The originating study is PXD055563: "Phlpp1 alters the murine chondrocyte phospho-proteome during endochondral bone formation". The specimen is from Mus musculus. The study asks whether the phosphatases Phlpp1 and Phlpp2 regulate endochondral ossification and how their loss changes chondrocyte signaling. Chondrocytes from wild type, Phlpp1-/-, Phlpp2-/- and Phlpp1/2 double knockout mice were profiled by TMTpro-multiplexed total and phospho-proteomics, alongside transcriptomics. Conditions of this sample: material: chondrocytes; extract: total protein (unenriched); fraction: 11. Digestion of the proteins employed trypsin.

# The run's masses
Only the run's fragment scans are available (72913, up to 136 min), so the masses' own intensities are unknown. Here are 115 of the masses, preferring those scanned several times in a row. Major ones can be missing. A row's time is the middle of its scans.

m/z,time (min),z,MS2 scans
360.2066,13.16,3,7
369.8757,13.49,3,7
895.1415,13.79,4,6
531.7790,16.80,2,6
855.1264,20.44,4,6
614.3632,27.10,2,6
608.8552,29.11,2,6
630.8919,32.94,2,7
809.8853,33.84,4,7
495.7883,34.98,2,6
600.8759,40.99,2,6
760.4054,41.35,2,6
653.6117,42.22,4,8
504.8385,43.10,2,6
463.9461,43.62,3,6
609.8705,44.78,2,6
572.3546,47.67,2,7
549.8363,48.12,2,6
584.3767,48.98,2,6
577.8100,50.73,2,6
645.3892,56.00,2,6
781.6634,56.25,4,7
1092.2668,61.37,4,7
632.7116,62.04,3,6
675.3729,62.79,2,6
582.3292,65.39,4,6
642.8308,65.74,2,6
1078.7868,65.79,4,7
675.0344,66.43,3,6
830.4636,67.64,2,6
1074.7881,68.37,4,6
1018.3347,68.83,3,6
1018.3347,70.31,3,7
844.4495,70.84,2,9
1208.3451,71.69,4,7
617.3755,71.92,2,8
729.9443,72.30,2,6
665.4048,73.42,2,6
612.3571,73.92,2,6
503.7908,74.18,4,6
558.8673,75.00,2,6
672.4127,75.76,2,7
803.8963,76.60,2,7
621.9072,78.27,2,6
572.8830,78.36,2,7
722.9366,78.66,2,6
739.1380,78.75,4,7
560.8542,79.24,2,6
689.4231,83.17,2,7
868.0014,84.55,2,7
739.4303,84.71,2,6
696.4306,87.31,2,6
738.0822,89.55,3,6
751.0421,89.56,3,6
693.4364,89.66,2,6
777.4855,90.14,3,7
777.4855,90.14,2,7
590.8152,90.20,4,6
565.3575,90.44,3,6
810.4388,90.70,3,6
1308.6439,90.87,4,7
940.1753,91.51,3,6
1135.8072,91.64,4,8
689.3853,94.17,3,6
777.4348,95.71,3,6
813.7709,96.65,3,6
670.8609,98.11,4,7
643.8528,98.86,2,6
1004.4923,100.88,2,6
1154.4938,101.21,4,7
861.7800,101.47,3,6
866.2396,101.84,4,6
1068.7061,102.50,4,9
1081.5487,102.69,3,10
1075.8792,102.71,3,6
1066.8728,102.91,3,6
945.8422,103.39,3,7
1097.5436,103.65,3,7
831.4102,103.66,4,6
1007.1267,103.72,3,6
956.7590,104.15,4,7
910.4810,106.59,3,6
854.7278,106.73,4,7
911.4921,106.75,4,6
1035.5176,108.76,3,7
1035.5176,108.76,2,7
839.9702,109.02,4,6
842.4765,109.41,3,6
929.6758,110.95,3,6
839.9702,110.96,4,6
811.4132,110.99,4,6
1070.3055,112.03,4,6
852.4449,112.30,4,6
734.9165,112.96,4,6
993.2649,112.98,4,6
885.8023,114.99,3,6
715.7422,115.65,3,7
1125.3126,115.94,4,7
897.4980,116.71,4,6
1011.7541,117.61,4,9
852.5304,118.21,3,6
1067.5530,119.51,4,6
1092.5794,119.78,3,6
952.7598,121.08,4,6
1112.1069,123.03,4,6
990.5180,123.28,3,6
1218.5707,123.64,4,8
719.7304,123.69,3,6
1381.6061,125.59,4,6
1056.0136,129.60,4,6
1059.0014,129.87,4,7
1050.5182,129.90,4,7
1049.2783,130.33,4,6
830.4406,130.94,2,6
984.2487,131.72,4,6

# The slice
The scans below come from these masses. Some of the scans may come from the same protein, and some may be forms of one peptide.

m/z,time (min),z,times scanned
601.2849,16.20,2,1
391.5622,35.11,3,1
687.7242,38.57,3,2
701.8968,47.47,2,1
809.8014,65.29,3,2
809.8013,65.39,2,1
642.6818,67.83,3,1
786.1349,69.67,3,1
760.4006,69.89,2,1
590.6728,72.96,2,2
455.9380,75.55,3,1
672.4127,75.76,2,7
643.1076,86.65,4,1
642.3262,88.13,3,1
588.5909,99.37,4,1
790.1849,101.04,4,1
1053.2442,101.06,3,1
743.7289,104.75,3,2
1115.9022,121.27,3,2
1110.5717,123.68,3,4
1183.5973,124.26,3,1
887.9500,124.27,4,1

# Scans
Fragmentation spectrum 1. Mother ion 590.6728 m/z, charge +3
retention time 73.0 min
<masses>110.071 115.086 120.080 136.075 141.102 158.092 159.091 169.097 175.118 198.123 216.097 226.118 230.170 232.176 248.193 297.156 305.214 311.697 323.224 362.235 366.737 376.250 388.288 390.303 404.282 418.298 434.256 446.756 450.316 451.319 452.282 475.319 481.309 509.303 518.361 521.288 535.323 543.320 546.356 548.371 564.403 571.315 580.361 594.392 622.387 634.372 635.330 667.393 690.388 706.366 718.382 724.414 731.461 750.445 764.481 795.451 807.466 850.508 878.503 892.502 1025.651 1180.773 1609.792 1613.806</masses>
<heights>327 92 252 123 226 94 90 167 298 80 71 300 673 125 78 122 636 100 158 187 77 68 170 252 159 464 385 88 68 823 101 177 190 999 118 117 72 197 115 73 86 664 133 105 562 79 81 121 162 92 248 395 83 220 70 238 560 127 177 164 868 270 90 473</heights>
Fragment matches: 509.303 is b2, 451.319 is y1, 305.214 is whole tag, 622.387 is b3, 807.466 is b5, 724.414 is y4, 226.118 is int(GAP), 120.080 is immonium F, 795.451 is y5, 750.445 is b4, 481.309 is a2, 362.235 is b1, 878.503 is b6, 892.502 is y6, 580.361 is y2, 850.508 is a6, 297.156 is int(GAPA), 667.393 is y3, 594.392 is a3, 446.756 is y6++, 216.097 is int(AGS)
First choice: [TMTpro]-GFLQGAPAGSEK[TMTpro] (prob. 99%)
From: Zinc finger transcription factor Trps1 (Trps1, Q925H1)

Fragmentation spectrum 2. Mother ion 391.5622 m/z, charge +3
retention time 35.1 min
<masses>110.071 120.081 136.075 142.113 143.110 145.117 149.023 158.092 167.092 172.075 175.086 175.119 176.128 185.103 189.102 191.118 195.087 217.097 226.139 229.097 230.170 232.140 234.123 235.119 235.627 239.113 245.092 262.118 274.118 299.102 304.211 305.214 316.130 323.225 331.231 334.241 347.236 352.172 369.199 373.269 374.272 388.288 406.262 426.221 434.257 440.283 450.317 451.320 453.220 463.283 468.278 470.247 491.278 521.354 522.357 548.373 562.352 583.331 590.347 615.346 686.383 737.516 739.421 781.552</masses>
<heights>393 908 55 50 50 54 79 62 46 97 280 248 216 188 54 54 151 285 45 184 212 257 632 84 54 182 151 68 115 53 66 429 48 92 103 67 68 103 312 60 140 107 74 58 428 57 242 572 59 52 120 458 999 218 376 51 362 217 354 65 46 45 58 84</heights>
Fragment matches: 491.278 is b2, 470.247 is y4, 305.214 is whole tag, 434.257 is b1, 110.071 is immonium H, 562.352 is a3, 590.347 is b3, 369.199 is y3, 232.140 is y2, 175.119 is y1, 583.331 is y5, 185.103 is y3++, 352.172 is y3-NH3, 406.262 is a1, 158.092 is y1-NH3, 453.220 is y4-NH3, 739.421 is y7, 235.627 is y4++, 463.283 is a2
First choice: [TMTpro]-Q[Deamidated]GVLTHGR (prob. 99%)
From: Small ribosomal subunit protein eS6 (Rps6, P62754)

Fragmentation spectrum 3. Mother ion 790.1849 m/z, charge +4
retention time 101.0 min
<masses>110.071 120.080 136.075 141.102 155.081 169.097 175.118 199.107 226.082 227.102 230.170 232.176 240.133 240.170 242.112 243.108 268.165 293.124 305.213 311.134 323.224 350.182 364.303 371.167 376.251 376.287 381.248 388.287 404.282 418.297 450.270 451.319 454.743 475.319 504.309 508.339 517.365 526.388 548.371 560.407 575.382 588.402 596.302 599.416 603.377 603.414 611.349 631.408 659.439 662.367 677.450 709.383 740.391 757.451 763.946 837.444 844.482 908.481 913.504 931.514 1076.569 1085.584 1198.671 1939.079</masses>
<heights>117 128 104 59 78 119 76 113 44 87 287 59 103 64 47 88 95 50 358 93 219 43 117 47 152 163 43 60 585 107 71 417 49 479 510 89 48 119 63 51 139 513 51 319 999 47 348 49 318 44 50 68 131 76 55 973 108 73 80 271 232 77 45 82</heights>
Fragment matches: 603.377 is b3, 837.444 is y4, 504.309 is b2, 451.319 is y1, 305.213 is whole tag, 611.349 is y2, 931.514 is b7, 1076.569 is y7, 376.251 is b1, 575.382 is a3, 740.391 is y3, 169.097 is int(PA), 199.107 is int(PE-CO), 844.482 is b6, 240.133 is int(PAA), 268.165 is int(PGL), 243.108 is int(NQ), 227.102 is int(PE), 913.504 is b7-H2O, 155.081 is int(PG), 1085.584 is b9, 757.451 is b5, 908.481 is y5, 141.102 is int(PA-CO), 454.743 is y5++, 242.112 is int(PGS), 371.167 is int(NQQ), 1198.671 is b10, 381.248 is int(PGLL)
First choice: [TMTpro]-AQVPGSSPGLLSLSLNQQPAAPEC[Carbamidomethyl]K[TMTpro] (prob. 99%)
From: THO complex subunit 6 homolog (Thoc6, Q5U4D9)

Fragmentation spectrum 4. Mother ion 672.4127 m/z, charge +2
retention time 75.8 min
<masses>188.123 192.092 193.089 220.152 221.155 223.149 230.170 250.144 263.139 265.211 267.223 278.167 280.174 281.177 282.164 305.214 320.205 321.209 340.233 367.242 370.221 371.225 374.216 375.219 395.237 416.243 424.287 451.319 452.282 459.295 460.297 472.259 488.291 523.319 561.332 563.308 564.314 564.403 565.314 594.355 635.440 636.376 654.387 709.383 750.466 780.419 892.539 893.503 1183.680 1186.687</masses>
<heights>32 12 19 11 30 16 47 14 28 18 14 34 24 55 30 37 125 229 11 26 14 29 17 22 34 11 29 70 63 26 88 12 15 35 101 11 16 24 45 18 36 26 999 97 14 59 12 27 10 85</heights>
Fragment matches: 709.383 is b4, 451.319 is y1, 452.282 is b1, 780.419 is b5, 305.214 is whole tag, 635.440 is y3, 523.319 is b2, 424.287 is a1, 893.503 is b6, 564.403 is y2, 594.355 is b3, 750.466 is y4, 892.539 is y6
First choice: [TMTpro]-FAADAIK[TMTpro] (prob. 99%)
From: Transaldolase (Taldo1, Q93092)

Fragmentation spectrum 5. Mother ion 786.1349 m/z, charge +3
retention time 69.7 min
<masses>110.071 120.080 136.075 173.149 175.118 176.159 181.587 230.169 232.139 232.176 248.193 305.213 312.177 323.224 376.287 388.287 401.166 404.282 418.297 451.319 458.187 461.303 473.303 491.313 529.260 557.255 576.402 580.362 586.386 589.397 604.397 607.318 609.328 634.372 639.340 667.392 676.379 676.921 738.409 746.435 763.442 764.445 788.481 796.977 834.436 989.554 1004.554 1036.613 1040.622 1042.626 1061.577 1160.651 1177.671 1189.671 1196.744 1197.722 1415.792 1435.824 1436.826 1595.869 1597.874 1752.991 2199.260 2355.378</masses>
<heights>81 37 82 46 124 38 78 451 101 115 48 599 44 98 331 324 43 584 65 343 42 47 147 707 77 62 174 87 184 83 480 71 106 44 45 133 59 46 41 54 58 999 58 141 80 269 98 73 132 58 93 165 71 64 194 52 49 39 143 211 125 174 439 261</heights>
Fragment matches: 764.445 is y4, 491.313 is b2, 305.213 is whole tag, 404.282 is b1, 604.397 is b3, 451.319 is y1, 376.287 is a1, 1196.744 is y5, 586.386 is b3-H2O, 576.402 is a3, 1752.991 is y11, 1160.651 is b9, 473.303 is b2-H2O, 796.977 is b10++, 667.392 is y3, 1004.554 is b7, 1061.577 is b8, 580.362 is y2, 589.397 is int(GVK[TMTpro]), 557.255 is int(PSSEGV), 788.481 is b5, 746.435 is y4-H2O, 676.921 is y7++, 401.166 is int(PSSE), 458.187 is int(PSSEG)
First choice: [TMTpro]-VSLPSSEGVK[TMTpro]PSEK[TMTpro] (prob. 99%)
From: Zinc finger transcription factor Trps1 (Trps1, Q925H1)

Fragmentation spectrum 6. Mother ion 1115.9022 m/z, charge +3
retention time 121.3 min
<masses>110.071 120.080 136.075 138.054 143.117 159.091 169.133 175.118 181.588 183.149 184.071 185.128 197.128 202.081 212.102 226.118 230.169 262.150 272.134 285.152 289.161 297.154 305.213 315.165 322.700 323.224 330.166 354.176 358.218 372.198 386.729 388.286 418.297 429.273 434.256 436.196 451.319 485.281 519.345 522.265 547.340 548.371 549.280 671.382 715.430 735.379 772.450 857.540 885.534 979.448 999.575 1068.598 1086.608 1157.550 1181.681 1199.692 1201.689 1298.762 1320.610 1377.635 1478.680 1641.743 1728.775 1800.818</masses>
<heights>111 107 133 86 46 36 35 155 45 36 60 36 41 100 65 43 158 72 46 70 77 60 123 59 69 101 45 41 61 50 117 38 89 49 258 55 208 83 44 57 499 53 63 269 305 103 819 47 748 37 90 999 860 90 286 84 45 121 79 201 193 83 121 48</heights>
Fragment matches: 1068.598 is b8-H2O, 1086.608 is b8, 772.450 is b5, 885.534 is b6, 547.340 is b2, 715.430 is b4, 1181.681 is b9-H2O, 671.382 is y6-CH4SO, 434.256 is b1, 1377.635 is y12-CH4SO, 1478.680 is y13-CH4SO, 175.118 is y1, 136.075 is immonium Y, 305.213 is whole tag, 1298.762 is b10, 1728.775 is y15-CH4SO, 735.379 is y6, 202.081 is int(NS), 1157.550 is y10-CH4SO, 999.575 is b7, 1199.692 is b9, 1641.743 is y14-CH4SO, 485.281 is y4-CH4SO, 1320.610 is y11-CH4SO, 289.161 is y2, 285.152 is int(GIN), 549.280 is y4, 184.071 is int(NS-H2O), 297.154 is int(INS-H2O), 315.165 is int(INS), 436.196 is y3, 372.198 is y3-CH4SO, 857.540 is a6, 272.134 is y2-NH3, 519.345 is a2, 226.118 is int(PAG), 979.448 is y8, 185.128 is int(AI)
First choice: [TMTpro]-ELPAGINSIVAIASYTGYNQEDSVIM[Oxidation]NR (prob. 99%)
From: DNA-directed RNA polymerase II subunit RPB2 (Polr2b, Q8CFI7)

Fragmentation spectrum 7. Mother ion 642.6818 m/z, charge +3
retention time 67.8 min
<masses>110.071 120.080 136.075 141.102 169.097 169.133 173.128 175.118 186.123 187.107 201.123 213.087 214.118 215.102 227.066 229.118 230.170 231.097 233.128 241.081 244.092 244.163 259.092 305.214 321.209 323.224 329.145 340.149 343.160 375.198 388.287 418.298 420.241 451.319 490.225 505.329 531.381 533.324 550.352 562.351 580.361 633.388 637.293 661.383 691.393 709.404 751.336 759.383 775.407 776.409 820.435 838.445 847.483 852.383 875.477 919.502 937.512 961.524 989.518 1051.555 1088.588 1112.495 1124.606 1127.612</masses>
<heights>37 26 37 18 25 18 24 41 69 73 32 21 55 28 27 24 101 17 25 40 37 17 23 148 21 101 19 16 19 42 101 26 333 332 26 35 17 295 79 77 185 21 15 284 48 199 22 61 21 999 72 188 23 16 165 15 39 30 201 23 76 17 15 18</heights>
Fragment matches: 776.409 is b4, 420.241 is b1, 451.319 is y1, 533.324 is b2, 661.383 is b3, 989.518 is b6, 709.404 is y3, 838.445 is y4, 580.361 is y2, 875.477 is b5, 305.214 is whole tag, 562.351 is y2-H2O, 1088.588 is b7, 187.107 is int(DV-CO), 820.435 is y4-H2O, 186.123 is int(VN-CO), 759.383 is b4-NH3, 214.118 is int(VN), 691.393 is y3-H2O, 241.081 is int(EE-H2O), 937.512 is y5, 244.092 is int(QD), 505.329 is a2, 201.123 is int(VE-CO), 961.524 is a6, 215.102 is int(DV), 229.118 is int(VE), 847.483 is a5, 1051.555 is y6, 259.092 is int(EE), 633.388 is a3, 343.160 is int(QDV), 329.145 is int(DVN), 231.097 is int(EE-CO), 919.502 is y5-H2O
First choice: [TMTpro]-DIQDVNVEEEK[TMTpro] (prob. 99%)
From: Cytochrome b-245 chaperone 1 (Cybc1, Q3TYS2)

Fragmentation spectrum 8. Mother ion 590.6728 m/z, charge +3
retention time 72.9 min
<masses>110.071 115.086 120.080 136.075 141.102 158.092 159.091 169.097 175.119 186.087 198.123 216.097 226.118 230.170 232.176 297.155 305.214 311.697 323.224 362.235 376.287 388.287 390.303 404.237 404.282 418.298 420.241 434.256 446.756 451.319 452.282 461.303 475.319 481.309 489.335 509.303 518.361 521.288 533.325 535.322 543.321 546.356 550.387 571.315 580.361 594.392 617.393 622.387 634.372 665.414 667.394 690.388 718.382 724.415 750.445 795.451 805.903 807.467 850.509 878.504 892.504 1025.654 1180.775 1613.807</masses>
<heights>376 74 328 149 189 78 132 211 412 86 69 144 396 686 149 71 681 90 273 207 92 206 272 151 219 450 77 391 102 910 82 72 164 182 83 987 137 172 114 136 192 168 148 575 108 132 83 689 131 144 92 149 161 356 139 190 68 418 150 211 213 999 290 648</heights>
The same precursor as scan 1 and at about the same time. Recurring here: that scan's b6, y1, y2, y3, y4, y5, y6 and y6++.
Fragment matches: 509.303 is b2, 451.319 is y1, 622.387 is b3, 305.214 is whole tag, 807.467 is b5, 226.118 is int(GAP), 724.415 is y4, 120.080 is immonium F, 892.504 is y6, 878.504 is b6, 362.235 is b1, 795.451 is y5, 481.309 is a2, 850.509 is a6, 216.097 is int(AGS), 750.445 is b4, 594.392 is a3, 580.361 is y2, 446.756 is y6++, 667.394 is y3, 297.155 is int(GAPA)
First choice: [TMTpro]-GFLQGAPAGSEK[TMTpro] (prob. 99%)
From: Zinc finger transcription factor Trps1 (Trps1, Q925H1)

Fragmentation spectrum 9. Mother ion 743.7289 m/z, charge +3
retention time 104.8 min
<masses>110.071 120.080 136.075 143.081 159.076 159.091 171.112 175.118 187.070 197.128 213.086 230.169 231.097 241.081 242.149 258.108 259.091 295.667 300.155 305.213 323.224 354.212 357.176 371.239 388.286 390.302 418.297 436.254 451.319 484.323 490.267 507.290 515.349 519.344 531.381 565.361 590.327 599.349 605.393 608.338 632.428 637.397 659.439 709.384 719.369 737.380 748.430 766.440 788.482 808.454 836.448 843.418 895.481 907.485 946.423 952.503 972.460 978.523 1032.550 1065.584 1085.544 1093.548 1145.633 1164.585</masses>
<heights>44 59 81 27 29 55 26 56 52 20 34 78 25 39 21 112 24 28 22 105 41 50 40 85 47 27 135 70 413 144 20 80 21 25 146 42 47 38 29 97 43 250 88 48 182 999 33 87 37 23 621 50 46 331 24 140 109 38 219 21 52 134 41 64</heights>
Fragment matches: 737.380 is b4, 836.448 is b5, 451.319 is y1, 907.485 is b6, 637.397 is y2, 719.369 is b4-H2O, 952.503 is y5, 1093.548 is b8, 258.108 is int(AAD), 305.213 is whole tag, 608.338 is b3, 766.440 is y3, 507.290 is b2, 436.254 is b1, 1164.585 is b9, 159.091 is immonium W, 187.070 is int(AD), 709.384 is a4, 590.327 is b3-H2O, 895.481 is y4, 357.176 is int(VAAD), 241.081 is int(EE-H2O), 978.523 is b7, 213.086 is int(TE-H2O), 748.430 is y3-H2O, 159.076 is int(AD-CO), 143.081 is int(AA), 171.112 is int(VA), 231.097 is int(TE), 259.091 is int(EE), 808.454 is a5, 300.155 is int(EVA), 242.149 is int(VAA), 1065.584 is y6
First choice: [TMTpro]-MATEVAADALGEEWK[TMTpro] (prob. 99%)
From: Small ribosomal subunit protein eS6 (Rps6, P62754)

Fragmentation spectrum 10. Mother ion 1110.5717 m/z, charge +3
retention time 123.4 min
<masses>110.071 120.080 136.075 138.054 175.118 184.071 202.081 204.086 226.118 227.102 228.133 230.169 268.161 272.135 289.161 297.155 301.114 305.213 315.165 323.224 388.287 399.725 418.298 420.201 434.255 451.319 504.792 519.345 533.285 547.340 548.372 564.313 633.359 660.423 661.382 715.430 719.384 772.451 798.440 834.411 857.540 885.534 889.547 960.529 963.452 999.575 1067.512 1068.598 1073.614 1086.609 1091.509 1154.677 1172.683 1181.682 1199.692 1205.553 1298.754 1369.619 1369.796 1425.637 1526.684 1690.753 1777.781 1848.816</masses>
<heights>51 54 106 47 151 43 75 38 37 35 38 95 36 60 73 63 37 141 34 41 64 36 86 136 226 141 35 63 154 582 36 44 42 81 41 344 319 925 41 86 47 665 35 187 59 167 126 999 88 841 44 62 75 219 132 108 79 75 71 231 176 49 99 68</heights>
Compared with scan 6, the neutral mass is about 15.99 Da lighter. Recurring here: scan 6's b5, b6, b7, b8, b9, b10, y1 and y2. Moved by the same mass: scan 6's y3 to 420.201, y4 to 533.285, y6 to 719.384, y8 to 963.452.
Fragment matches: 1068.598 is b8-H2O, 772.451 is b5, 1086.609 is b8, 885.534 is b6, 547.340 is b2, 715.430 is b4, 719.384 is y6, 1425.637 is y12, 434.255 is b1, 1181.682 is b9-H2O, 1526.684 is y13, 999.575 is b7, 533.285 is y4, 175.118 is y1, 305.213 is whole tag, 420.201 is y3, 1199.692 is b9, 1205.553 is y10, 136.075 is immonium Y, 834.411 is y7, 1298.754 is b10, 202.081 is int(NS), 289.161 is y2, 1369.796 is b11, 297.155 is int(INS-H2O), 519.345 is a2, 272.135 is y2-NH3, 963.452 is y8, 857.540 is a6, 1091.509 is y9, 184.071 is int(NS-H2O), 228.133 is int(IN), 226.118 is int(PAG), 315.165 is int(INS)
First choice: [TMTpro]-ELPAGINSIVAIASYTGYNQEDSVIMNR (prob. 99%)
From: DNA-directed RNA polymerase II subunit RPB2 (Polr2b, Q8CFI7)

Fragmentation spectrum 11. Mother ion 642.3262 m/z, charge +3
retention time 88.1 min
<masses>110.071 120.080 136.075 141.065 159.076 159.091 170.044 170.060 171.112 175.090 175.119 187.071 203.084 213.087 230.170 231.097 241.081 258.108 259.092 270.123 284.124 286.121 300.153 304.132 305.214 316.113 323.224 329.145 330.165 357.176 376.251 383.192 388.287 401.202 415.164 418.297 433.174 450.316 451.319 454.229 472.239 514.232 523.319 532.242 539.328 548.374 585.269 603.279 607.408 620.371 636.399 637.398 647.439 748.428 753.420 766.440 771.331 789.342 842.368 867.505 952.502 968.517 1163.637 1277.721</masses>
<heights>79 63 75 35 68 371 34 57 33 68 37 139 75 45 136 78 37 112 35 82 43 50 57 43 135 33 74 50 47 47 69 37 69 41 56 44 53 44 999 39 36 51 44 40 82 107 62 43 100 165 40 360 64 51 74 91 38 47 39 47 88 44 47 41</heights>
Against scan 9, this peptide measures about 304.21 Da lighter. Shared peaks include scan 9's y1, y2, y3 and y5. Moved by the same mass: scan 9's b2 to 203.084, b3 to 304.132, b4 to 433.174, b5 to 532.242, b6 to 603.279.
Fragment matches: 451.319 is y1, 159.091 is immonium W, 637.398 is y2, 620.371 is y2-NH3, 187.071 is int(AD), 305.214 is whole tag, 258.108 is int(AAD), 766.440 is y3, 952.502 is y5, 231.097 is int(TE), 203.084 is b2, 175.090 is a2, 159.076 is int(AD-CO), 585.269 is b6-H2O, 300.153 is int(EVA), 415.164 is b4-H2O, 433.174 is b4, 748.428 is y3-H2O, 514.232 is b5-H2O, 286.121 is b3-H2O, 329.145 is int(AADA), 789.342 is b8, 330.165 is int(TEV), 357.176 is int(VAAD), 213.087 is int(TE-H2O), 304.132 is b3, 603.279 is b6, 401.202 is int(ATEV), 532.242 is b5, 842.368 is b9-H2O, 771.331 is b8-H2O, 241.081 is int(EE-H2O), 259.092 is int(EE), 316.113 is int(GEE), 171.112 is int(VA)
First choice: MATEVAADALGEEWK[TMTpro] (prob. 99%)
From: Small ribosomal subunit protein eS6 (Rps6, P62754)

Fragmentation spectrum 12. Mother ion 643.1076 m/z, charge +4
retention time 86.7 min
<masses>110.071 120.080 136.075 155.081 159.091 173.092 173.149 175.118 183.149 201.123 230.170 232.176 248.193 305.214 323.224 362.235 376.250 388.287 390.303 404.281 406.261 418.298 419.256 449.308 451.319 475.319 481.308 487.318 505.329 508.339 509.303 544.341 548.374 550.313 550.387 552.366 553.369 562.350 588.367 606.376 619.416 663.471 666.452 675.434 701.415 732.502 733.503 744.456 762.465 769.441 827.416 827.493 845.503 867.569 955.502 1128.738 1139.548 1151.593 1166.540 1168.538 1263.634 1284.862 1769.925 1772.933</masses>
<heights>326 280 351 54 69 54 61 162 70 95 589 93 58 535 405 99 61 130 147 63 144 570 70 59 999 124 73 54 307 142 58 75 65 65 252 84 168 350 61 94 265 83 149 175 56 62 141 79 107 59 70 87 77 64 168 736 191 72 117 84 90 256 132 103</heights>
Fragment matches: no ion series assigned
First choice: unknown

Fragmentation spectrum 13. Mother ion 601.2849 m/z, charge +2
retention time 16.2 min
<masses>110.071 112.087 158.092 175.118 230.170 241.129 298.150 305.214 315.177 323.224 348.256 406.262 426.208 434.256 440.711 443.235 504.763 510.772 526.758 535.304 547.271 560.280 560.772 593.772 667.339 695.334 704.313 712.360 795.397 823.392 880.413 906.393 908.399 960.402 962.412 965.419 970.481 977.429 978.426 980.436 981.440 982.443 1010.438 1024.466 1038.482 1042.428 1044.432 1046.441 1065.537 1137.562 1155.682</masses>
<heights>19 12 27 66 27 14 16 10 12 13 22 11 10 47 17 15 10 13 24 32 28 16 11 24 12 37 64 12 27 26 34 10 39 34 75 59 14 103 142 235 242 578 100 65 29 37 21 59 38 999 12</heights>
Fragment matches: 175.118 is y1, 704.313 is y6-CH4SO, 434.256 is b1, 695.334 is b3, 880.413 is b5, 535.304 is b2, 795.397 is a4, 158.092 is y1-NH3, 823.392 is b4, 443.235 is y4-CH4SO, 112.087 is immonium R-NH3, 667.339 is a3, 315.177 is y3-CH4SO, 406.262 is a1, 305.214 is whole tag
First choice: [TMTpro]-ETC[Carbamidomethyl]QGM[Oxidation]R (prob. 90%)
From: DNA-directed RNA polymerase II subunit RPB2 (Polr2b, Q8CFI7)

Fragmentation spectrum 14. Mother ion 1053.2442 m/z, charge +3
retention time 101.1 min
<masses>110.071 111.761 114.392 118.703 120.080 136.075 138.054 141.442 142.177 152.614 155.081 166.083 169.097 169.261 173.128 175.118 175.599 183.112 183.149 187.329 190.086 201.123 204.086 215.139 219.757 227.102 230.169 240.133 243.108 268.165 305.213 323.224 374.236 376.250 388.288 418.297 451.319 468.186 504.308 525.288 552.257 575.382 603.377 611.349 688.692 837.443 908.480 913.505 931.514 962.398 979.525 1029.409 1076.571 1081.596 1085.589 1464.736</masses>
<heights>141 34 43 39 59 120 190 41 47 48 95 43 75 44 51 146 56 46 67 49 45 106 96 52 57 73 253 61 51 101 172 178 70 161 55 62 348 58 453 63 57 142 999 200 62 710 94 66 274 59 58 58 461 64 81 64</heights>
The same neutral mass as scan 3, at another charge and at about the same time. The peaks in common include that scan's b3, b7, b9, y1, y2, y4, y5 and y7.
Fragment matches: 603.377 is b3, 837.443 is y4, 1076.571 is y7, 504.308 is b2, 451.319 is y1, 931.514 is b7, 611.349 is y2, 305.213 is whole tag, 376.250 is b1, 575.382 is a3, 201.123 is int(LS), 268.165 is int(PGL), 155.081 is int(PG), 908.480 is y5, 1085.589 is b9, 169.097 is int(PA), 227.102 is int(PE), 913.505 is b7-H2O, 240.133 is int(PAA), 979.525 is y6, 243.108 is int(NQ), 173.128 is int(LS-CO), 183.112 is int(LS-H2O)
First choice: [TMTpro]-AQVPGSSPGLLSLSLNQQPAAPEC[Carbamidomethyl]K[TMTpro] (prob. 90%)
From: THO complex subunit 6 homolog (Thoc6, Q5U4D9)

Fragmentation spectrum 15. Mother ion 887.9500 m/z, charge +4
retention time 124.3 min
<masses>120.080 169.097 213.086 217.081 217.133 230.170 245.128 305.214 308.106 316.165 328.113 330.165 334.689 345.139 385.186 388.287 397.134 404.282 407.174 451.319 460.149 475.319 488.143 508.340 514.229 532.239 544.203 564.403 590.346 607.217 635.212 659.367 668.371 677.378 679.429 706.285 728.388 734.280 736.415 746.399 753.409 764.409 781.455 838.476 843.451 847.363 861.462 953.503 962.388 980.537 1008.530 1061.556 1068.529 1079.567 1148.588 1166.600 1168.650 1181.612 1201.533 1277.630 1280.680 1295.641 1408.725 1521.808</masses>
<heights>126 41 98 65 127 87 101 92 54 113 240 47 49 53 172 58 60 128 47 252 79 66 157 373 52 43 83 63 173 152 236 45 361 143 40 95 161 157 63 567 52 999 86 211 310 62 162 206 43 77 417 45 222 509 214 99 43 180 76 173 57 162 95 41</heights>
Fragment matches: 764.409 is b5, 746.399 is b5-H2O, 1079.567 is b8, 1008.530 is b7, 508.340 is y2, 668.371 is y3, 843.451 is b6-H2O, 451.319 is y1, 328.113 is int(PDD), 635.212 is int(PDDC[Carbamidomethyl]F), 1068.529 is y7, 1148.588 is b9-H2O, 838.476 is y5, 953.503 is y6, 1181.612 is y8, 590.346 is b3, 1277.630 is b10-H2O, 1295.641 is b10, 861.462 is b6, 488.143 is int(PDDC[Carbamidomethyl]), 734.280 is int(PDDC[Carbamidomethyl]FV), 677.378 is b4, 404.282 is b1, 217.133 is int(PF-CO), 120.080 is immonium F, 316.165 is int(PFA), 245.128 is int(PF), 1166.600 is b9, 213.086 is int(PD), 1408.725 is b11, 305.214 is whole tag, 781.455 is y4, 980.537 is a7, 475.319 is b2, 217.081 is int(SE), 736.415 is a5, 1280.680 is y9, 308.106 is int(C[Carbamidomethyl]F), 334.689 is y3++, 407.174 is int(C[Carbamidomethyl]FV), 330.165 is int(SEL), 659.367 is b4-H2O, 1061.556 is b8-H2O, 532.239 is int(PFASE), 1521.808 is b12
First choice: [TMTpro]-VADSSPFASELLIPDDC[Carbamidomethyl]FVLDN[Deamidated]GLC[Carbamidomethyl]GK[TMTpro] (prob. 99%)
From: Macrophage-capping protein (Capg, Q99LB4)

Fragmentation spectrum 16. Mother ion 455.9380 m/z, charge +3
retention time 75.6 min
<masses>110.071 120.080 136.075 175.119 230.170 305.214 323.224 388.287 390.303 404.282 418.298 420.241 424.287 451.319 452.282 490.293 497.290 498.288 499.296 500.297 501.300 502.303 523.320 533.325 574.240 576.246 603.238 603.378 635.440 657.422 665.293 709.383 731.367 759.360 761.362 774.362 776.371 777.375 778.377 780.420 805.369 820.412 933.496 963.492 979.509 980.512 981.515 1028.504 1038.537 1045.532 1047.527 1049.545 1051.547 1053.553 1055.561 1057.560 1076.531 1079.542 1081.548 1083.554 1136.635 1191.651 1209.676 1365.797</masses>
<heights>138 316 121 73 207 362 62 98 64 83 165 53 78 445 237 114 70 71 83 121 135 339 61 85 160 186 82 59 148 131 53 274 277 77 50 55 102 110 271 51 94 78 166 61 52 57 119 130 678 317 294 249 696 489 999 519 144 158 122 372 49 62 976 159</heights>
Fragment matches: 451.319 is y1, 305.214 is whole tag, 120.080 is immonium F, 731.367 is b4, 452.282 is b1, 1365.797 is precursor, 635.440 is y3, 424.287 is a1, 523.320 is b2
First choice: [TMTpro]-FAADAIK[TMTpro] and a sodium ion in place of a proton (+21.982 Da), position not fixed by the fragments (prob. 40%)
From: Transaldolase (Taldo1, Q93092), if the peptide is right

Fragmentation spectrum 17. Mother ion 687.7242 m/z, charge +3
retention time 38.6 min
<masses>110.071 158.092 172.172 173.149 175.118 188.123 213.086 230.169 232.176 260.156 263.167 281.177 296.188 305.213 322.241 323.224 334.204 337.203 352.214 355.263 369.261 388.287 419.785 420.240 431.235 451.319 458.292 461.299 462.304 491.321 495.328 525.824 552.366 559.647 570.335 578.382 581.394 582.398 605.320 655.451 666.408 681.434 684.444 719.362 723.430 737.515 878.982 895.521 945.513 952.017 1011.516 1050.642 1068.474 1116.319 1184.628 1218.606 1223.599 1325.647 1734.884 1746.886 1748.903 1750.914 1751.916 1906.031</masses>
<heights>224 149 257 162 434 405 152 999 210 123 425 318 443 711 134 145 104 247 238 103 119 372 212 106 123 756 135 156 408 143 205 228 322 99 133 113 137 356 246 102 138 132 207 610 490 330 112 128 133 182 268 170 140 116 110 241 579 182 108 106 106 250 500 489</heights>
Fragment matches: 451.319 is y1, 305.213 is whole tag, 1223.599 is y8, 723.430 is y4, 737.515 is b1, 552.366 is y2, 1011.516 is y6, 525.824 is b4++, 419.785 is b2++, 1050.642 is b4, 666.408 is y3, 369.261 is b1++
First choice: [TMTpro]-K[TMTpro]TPDC[Carbamidomethyl]QGNTK[TMTpro] (prob. 99%)
From: Zinc finger transcription factor Trps1 (Trps1, Q925H1)

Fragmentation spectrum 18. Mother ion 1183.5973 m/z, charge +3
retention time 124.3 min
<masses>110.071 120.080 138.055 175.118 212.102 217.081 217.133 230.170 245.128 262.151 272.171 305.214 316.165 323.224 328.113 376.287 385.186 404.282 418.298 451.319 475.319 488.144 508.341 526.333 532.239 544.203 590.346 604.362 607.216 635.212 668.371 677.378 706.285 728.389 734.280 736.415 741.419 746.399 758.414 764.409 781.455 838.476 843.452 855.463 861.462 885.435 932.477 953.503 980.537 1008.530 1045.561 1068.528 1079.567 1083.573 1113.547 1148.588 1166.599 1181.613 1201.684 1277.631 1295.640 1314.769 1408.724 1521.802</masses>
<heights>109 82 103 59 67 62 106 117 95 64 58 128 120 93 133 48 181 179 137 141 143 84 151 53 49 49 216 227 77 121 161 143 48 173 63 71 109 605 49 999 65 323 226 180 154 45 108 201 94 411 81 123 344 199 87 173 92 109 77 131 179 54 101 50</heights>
The same neutral mass as scan 15, in a different charge state and at about the same time. Shared peaks include that scan's y1, y2, y3, y4, y5, y6, y7 and y8.
Fragment matches: 764.409 is b5, 746.399 is b5-H2O, 1008.530 is b7, 1079.567 is b8, 838.476 is y5, 843.452 is b6-H2O, 590.346 is b3, 953.503 is y6, 404.282 is b1, 1295.640 is b10, 1148.588 is b9-H2O, 668.371 is y3, 861.462 is b6, 508.341 is y2, 475.319 is b2, 677.378 is b4, 451.319 is y1, 328.113 is int(PDD), 1277.631 is b10-H2O, 305.214 is whole tag, 1068.528 is y7, 635.212 is int(PDDC[Carbamidomethyl]F), 316.165 is int(PFA), 1181.613 is y8, 217.133 is int(PF-CO), 1408.724 is b11, 245.128 is int(PF), 980.537 is a7, 1166.599 is b9, 488.144 is int(PDDC[Carbamidomethyl]), 120.080 is immonium F, 736.415 is a5, 781.455 is y4, 734.280 is int(PDDC[Carbamidomethyl]FV), 217.081 is int(SE), 1521.802 is b12, 532.239 is int(PFASE), 376.287 is a1
First choice: [TMTpro]-VADSSPFASELLIPDDC[Carbamidomethyl]FVLDN[Deamidated]GLC[Carbamidomethyl]GK[TMTpro] (prob. 99%)
From: Macrophage-capping protein (Capg, Q99LB4)

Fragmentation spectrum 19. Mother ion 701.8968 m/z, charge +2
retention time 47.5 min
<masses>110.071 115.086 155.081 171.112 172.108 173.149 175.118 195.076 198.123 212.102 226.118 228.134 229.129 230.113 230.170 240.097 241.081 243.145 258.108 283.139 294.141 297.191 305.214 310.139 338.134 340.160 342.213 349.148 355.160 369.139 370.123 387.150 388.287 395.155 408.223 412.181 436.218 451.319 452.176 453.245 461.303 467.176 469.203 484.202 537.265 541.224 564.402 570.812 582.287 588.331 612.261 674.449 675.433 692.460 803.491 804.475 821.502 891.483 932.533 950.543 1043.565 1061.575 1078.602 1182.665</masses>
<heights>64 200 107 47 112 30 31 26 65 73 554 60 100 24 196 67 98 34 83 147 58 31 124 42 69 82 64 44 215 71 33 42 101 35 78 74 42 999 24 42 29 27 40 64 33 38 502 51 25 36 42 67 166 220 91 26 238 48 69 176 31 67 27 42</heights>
Fragment matches: 451.319 is y1, 226.118 is int(PQ), 564.402 is y2, 821.502 is y4, 692.460 is y3, 355.160 is int(PQE), 950.543 is y5, 675.433 is y3-NH3, 283.139 is int(GPQ), 305.214 is whole tag, 155.081 is int(GP), 803.491 is y4-H2O, 258.108 is int(QE), 340.160 is int(GGPQ), 412.181 is int(GPQE), 212.102 is int(GGP), 369.139 is int(QEE-H2O), 932.533 is y5-H2O, 1061.575 is y6-NH3, 674.449 is y3-H2O, 240.097 is int(QE-H2O), 198.123 is int(PQ-CO), 484.202 is int(PQEE), 228.134 is b3, 171.112 is b2, 387.150 is int(QEE), 453.245 is b5, 612.261 is int(PQEEQ), 436.218 is b5-NH3, 588.331 is y7++, 1078.602 is y6, 804.475 is y4-NH3, 582.287 is b6, 230.113 is int(QE-CO)
First choice: LGGPQEEQIK[TMTpro] (prob. 99%)
From: Transaldolase (Taldo1, Q93092)

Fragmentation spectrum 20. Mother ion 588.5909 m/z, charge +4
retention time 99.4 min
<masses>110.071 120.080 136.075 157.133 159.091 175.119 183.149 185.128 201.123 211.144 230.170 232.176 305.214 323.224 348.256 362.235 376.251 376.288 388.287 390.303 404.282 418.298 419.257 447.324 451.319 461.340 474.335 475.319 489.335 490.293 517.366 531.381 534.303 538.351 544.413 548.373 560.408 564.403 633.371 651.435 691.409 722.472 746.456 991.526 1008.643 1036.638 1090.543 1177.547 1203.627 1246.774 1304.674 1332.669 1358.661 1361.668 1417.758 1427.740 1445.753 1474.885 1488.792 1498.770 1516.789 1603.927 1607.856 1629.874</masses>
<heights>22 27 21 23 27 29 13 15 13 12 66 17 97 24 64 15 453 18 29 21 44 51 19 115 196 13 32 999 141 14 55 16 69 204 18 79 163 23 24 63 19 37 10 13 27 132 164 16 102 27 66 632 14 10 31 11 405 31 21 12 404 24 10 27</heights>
Fragment matches: 1332.669 is b8, 1445.753 is b9, 1516.789 is b10, 538.351 is y2, 451.319 is y1, 1090.543 is b6, 1203.627 is b7, 305.214 is whole tag, 1304.674 is a8, 651.435 is y3, 722.472 is y4, 1417.758 is a9, 1629.874 is b11, 157.133 is int(LA-CO), 1488.792 is a10, 185.128 is int(LA), 201.123 is int(LS), 1498.770 is b10-H2O, 1427.740 is b9-H2O
First choice: [TMTpro]-RQEQEDLELAIALSK[TMTpro] (prob. 99%)
From: Epidermal growth factor receptor substrate 15-like 1 (Eps15l1, Q60902)

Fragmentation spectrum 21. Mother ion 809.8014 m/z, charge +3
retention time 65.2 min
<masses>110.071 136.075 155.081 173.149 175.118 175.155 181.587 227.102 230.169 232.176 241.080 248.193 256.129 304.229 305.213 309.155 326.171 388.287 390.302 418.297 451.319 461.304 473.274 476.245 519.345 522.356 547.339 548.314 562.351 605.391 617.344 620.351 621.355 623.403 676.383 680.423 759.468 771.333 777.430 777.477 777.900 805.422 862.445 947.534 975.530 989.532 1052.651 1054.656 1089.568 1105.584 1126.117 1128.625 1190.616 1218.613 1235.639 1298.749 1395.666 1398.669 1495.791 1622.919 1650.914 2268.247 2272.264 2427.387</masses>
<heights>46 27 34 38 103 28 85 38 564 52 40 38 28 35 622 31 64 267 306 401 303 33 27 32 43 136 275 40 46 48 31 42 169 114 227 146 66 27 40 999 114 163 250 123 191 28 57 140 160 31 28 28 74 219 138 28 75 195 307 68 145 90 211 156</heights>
Fragment matches: 777.477 is y5, 305.213 is whole tag, 418.297 is b1, 390.302 is a1, 451.319 is y1, 547.339 is b2, 862.445 is b5, 676.383 is b3, 1218.613 is b8, 975.530 is b6, 805.422 is b4, 1089.568 is b7, 2427.387 is precursor, 680.423 is y4, 1650.914 is b9, 522.356 is y2, 947.534 is a6, 623.403 is y3, 1190.616 is a8, 1622.919 is a9, 759.468 is y5-H2O, 605.391 is y6++, 562.351 is int(EK[TMTpro]), 519.345 is a2, 777.430 is a4, 155.081 is int(PG), 256.129 is int(PGT)
First choice: [TMTpro]-IEEEGLNEK[TMTpro]PGTAK[TMTpro] (prob. 99%)
From: High mobility group nucleosome-binding domain-containing protein 5 (Hmgn5, Q9JL35)

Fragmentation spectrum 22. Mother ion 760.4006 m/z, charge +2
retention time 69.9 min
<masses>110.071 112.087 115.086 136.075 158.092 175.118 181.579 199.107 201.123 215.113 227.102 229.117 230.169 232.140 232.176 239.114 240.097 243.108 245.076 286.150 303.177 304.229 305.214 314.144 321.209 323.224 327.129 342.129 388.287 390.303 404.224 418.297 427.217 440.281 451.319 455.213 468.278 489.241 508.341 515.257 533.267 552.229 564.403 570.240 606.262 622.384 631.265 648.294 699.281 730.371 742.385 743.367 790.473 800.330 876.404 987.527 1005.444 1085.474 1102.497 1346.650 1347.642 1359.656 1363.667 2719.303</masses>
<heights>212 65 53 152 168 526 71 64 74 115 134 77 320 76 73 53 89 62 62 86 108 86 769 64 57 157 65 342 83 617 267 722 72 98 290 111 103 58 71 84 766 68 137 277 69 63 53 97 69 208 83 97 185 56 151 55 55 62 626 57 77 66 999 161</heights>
Fragment matches: 305.214 is whole tag, 533.267 is y5, 418.297 is b1, 1102.497 is y10, 390.303 is a1, 175.118 is y1, 342.129 is int(PED), 570.240 is int(PEDLD), 404.224 is y4, 158.092 is y1-NH3, 876.404 is y8, 227.102 is int(PE), 215.113 is y2-NH3, 455.213 is int(PEDL), 303.177 is y3, 648.294 is y6, 743.367 is y7-H2O, 286.150 is y3-NH3, 515.257 is y5-H2O, 229.117 is int(DL), 232.140 is y2, 201.123 is int(DL-CO), 699.281 is int(PEDLDE), 112.087 is immonium R-NH3, 199.107 is int(PE-CO), 245.076 is int(ED), 1085.474 is y10-NH3, 1005.444 is y9, 987.527 is b6, 631.265 is y6-NH3
First choice: [TMTpro]-IPEDLDETAGR (prob. 99%)
From: MORC family CW-type zinc finger protein 3 (Morc3, F7BJB9)

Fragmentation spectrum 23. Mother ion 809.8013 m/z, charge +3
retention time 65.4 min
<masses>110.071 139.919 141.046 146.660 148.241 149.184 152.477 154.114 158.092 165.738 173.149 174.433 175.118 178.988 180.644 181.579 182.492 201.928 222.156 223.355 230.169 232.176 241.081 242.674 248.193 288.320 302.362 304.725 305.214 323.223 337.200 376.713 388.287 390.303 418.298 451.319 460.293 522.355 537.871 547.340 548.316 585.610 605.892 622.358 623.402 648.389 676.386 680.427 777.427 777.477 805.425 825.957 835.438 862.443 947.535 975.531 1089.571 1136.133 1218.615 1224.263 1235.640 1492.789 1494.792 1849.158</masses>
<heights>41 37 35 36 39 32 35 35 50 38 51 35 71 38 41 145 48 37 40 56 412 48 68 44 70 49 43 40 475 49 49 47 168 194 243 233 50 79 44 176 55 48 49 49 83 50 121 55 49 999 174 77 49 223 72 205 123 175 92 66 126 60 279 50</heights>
Same precursor as scan 21 and at about the same time. Recurring here: that scan's b6, b7, b8, y1, y2, y3, y4 and y5.
Fragment matches: 777.477 is y5, 305.214 is whole tag, 418.298 is b1, 451.319 is y1, 862.443 is b5, 975.531 is b6, 390.303 is a1, 547.340 is b2, 805.425 is b4, 1089.571 is b7, 676.386 is b3, 1218.615 is b8, 623.402 is y3, 522.355 is y2, 825.957 is b9++, 947.535 is a6, 680.427 is y4, 648.389 is a3, 777.427 is a4
First choice: [TMTpro]-IEEEGLNEK[TMTpro]PGTAK[TMTpro] (prob. 99%)
From: High mobility group nucleosome-binding domain-containing protein 5 (Hmgn5, Q9JL35)

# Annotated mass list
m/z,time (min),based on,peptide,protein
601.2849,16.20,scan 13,[TMTpro]-ETC[Carbamidomethyl]QGM[Oxidation]R,Polr2b
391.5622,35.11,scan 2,[TMTpro]-Q[Deamidated]GVLTHGR,Rps6
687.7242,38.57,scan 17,[TMTpro]-K[TMTpro]TPDC[Carbamidomethyl]QGNTK[TMTpro],Trps1
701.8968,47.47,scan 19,LGGPQEEQIK[TMTpro],Taldo1
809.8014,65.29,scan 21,[TMTpro]-IEEEGLNEK[TMTpro]PGTAK[TMTpro],Hmgn5
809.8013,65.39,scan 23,[TMTpro]-IEEEGLNEK[TMTpro]PGTAK[TMTpro],Hmgn5
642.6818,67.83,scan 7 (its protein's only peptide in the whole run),[TMTpro]-DIQDVNVEEEK[TMTpro],Cybc1 (rests on one peptide)
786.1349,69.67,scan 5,[TMTpro]-VSLPSSEGVK[TMTpro]PSEK[TMTpro],Trps1
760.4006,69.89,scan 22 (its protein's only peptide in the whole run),[TMTpro]-IPEDLDETAGR,Morc3 (rests on one peptide)
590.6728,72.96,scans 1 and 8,[TMTpro]-GFLQGAPAGSEK[TMTpro],Trps1
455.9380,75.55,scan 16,[TMTpro]-FAADAIK[TMTpro] with a sodium ion in place of a proton (+21.982 Da); the site is not settled (only a guess),"Taldo1, if the peptide is right"
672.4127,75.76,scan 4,[TMTpro]-FAADAIK[TMTpro],Taldo1
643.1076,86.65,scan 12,unassigned,-
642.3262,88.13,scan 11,MATEVAADALGEEWK[TMTpro],Rps6
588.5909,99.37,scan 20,[TMTpro]-RQEQEDLELAIALSK[TMTpro],Eps15l1
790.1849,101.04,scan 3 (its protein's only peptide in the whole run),[TMTpro]-AQVPGSSPGLLSLSLNQQPAAPEC[Carbamidomethyl]K[TMTpro],Thoc6 (rests on one peptide)
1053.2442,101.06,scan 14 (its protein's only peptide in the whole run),[TMTpro]-AQVPGSSPGLLSLSLNQQPAAPEC[Carbamidomethyl]K[TMTpro],Thoc6 (rests on one peptide)
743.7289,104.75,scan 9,[TMTpro]-MATEVAADALGEEWK[TMTpro],Rps6
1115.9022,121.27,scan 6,[TMTpro]-ELPAGINSIVAIASYTGYNQEDSVIM[Oxidation]NR,Polr2b
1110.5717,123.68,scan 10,[TMTpro]-ELPAGINSIVAIASYTGYNQEDSVIMNR,Polr2b
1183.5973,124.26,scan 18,[TMTpro]-VADSSPFASELLIPDDC[Carbamidomethyl]FVLDN[Deamidated]GLC[Carbamidomethyl]GK[TMTpro],Capg
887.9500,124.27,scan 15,[TMTpro]-VADSSPFASELLIPDDC[Carbamidomethyl]FVLDN[Deamidated]GLC[Carbamidomethyl]GK[TMTpro],Capg

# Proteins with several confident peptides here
- Scans 1, 5, 8 and 17: 3 peptides of Zinc finger transcription factor Trps1 (Trps1, Q925H1). These scans cover residues 322-331, 364-377 and 851-862 of its 1281 residues.
- Scans 2, 9 and 11: 2 peptides of Small ribosomal subunit protein eS6 (Rps6, P62754). These scans cover residues 32-46 and 65-72 of its 249 residues.
- Scans 4 and 19: 2 peptides of Transaldolase (Taldo1, Q93092). These scans cover residues 72-81 and 315-321 of its 337 residues. Scan 16 may belong here too.
- Scans 6, 10 and 13: 2 peptides of DNA-directed RNA polymerase II subunit RPB2 (Polr2b, Q8CFI7). These scans cover residues 771-798 and 835-841 of its 1174 residues.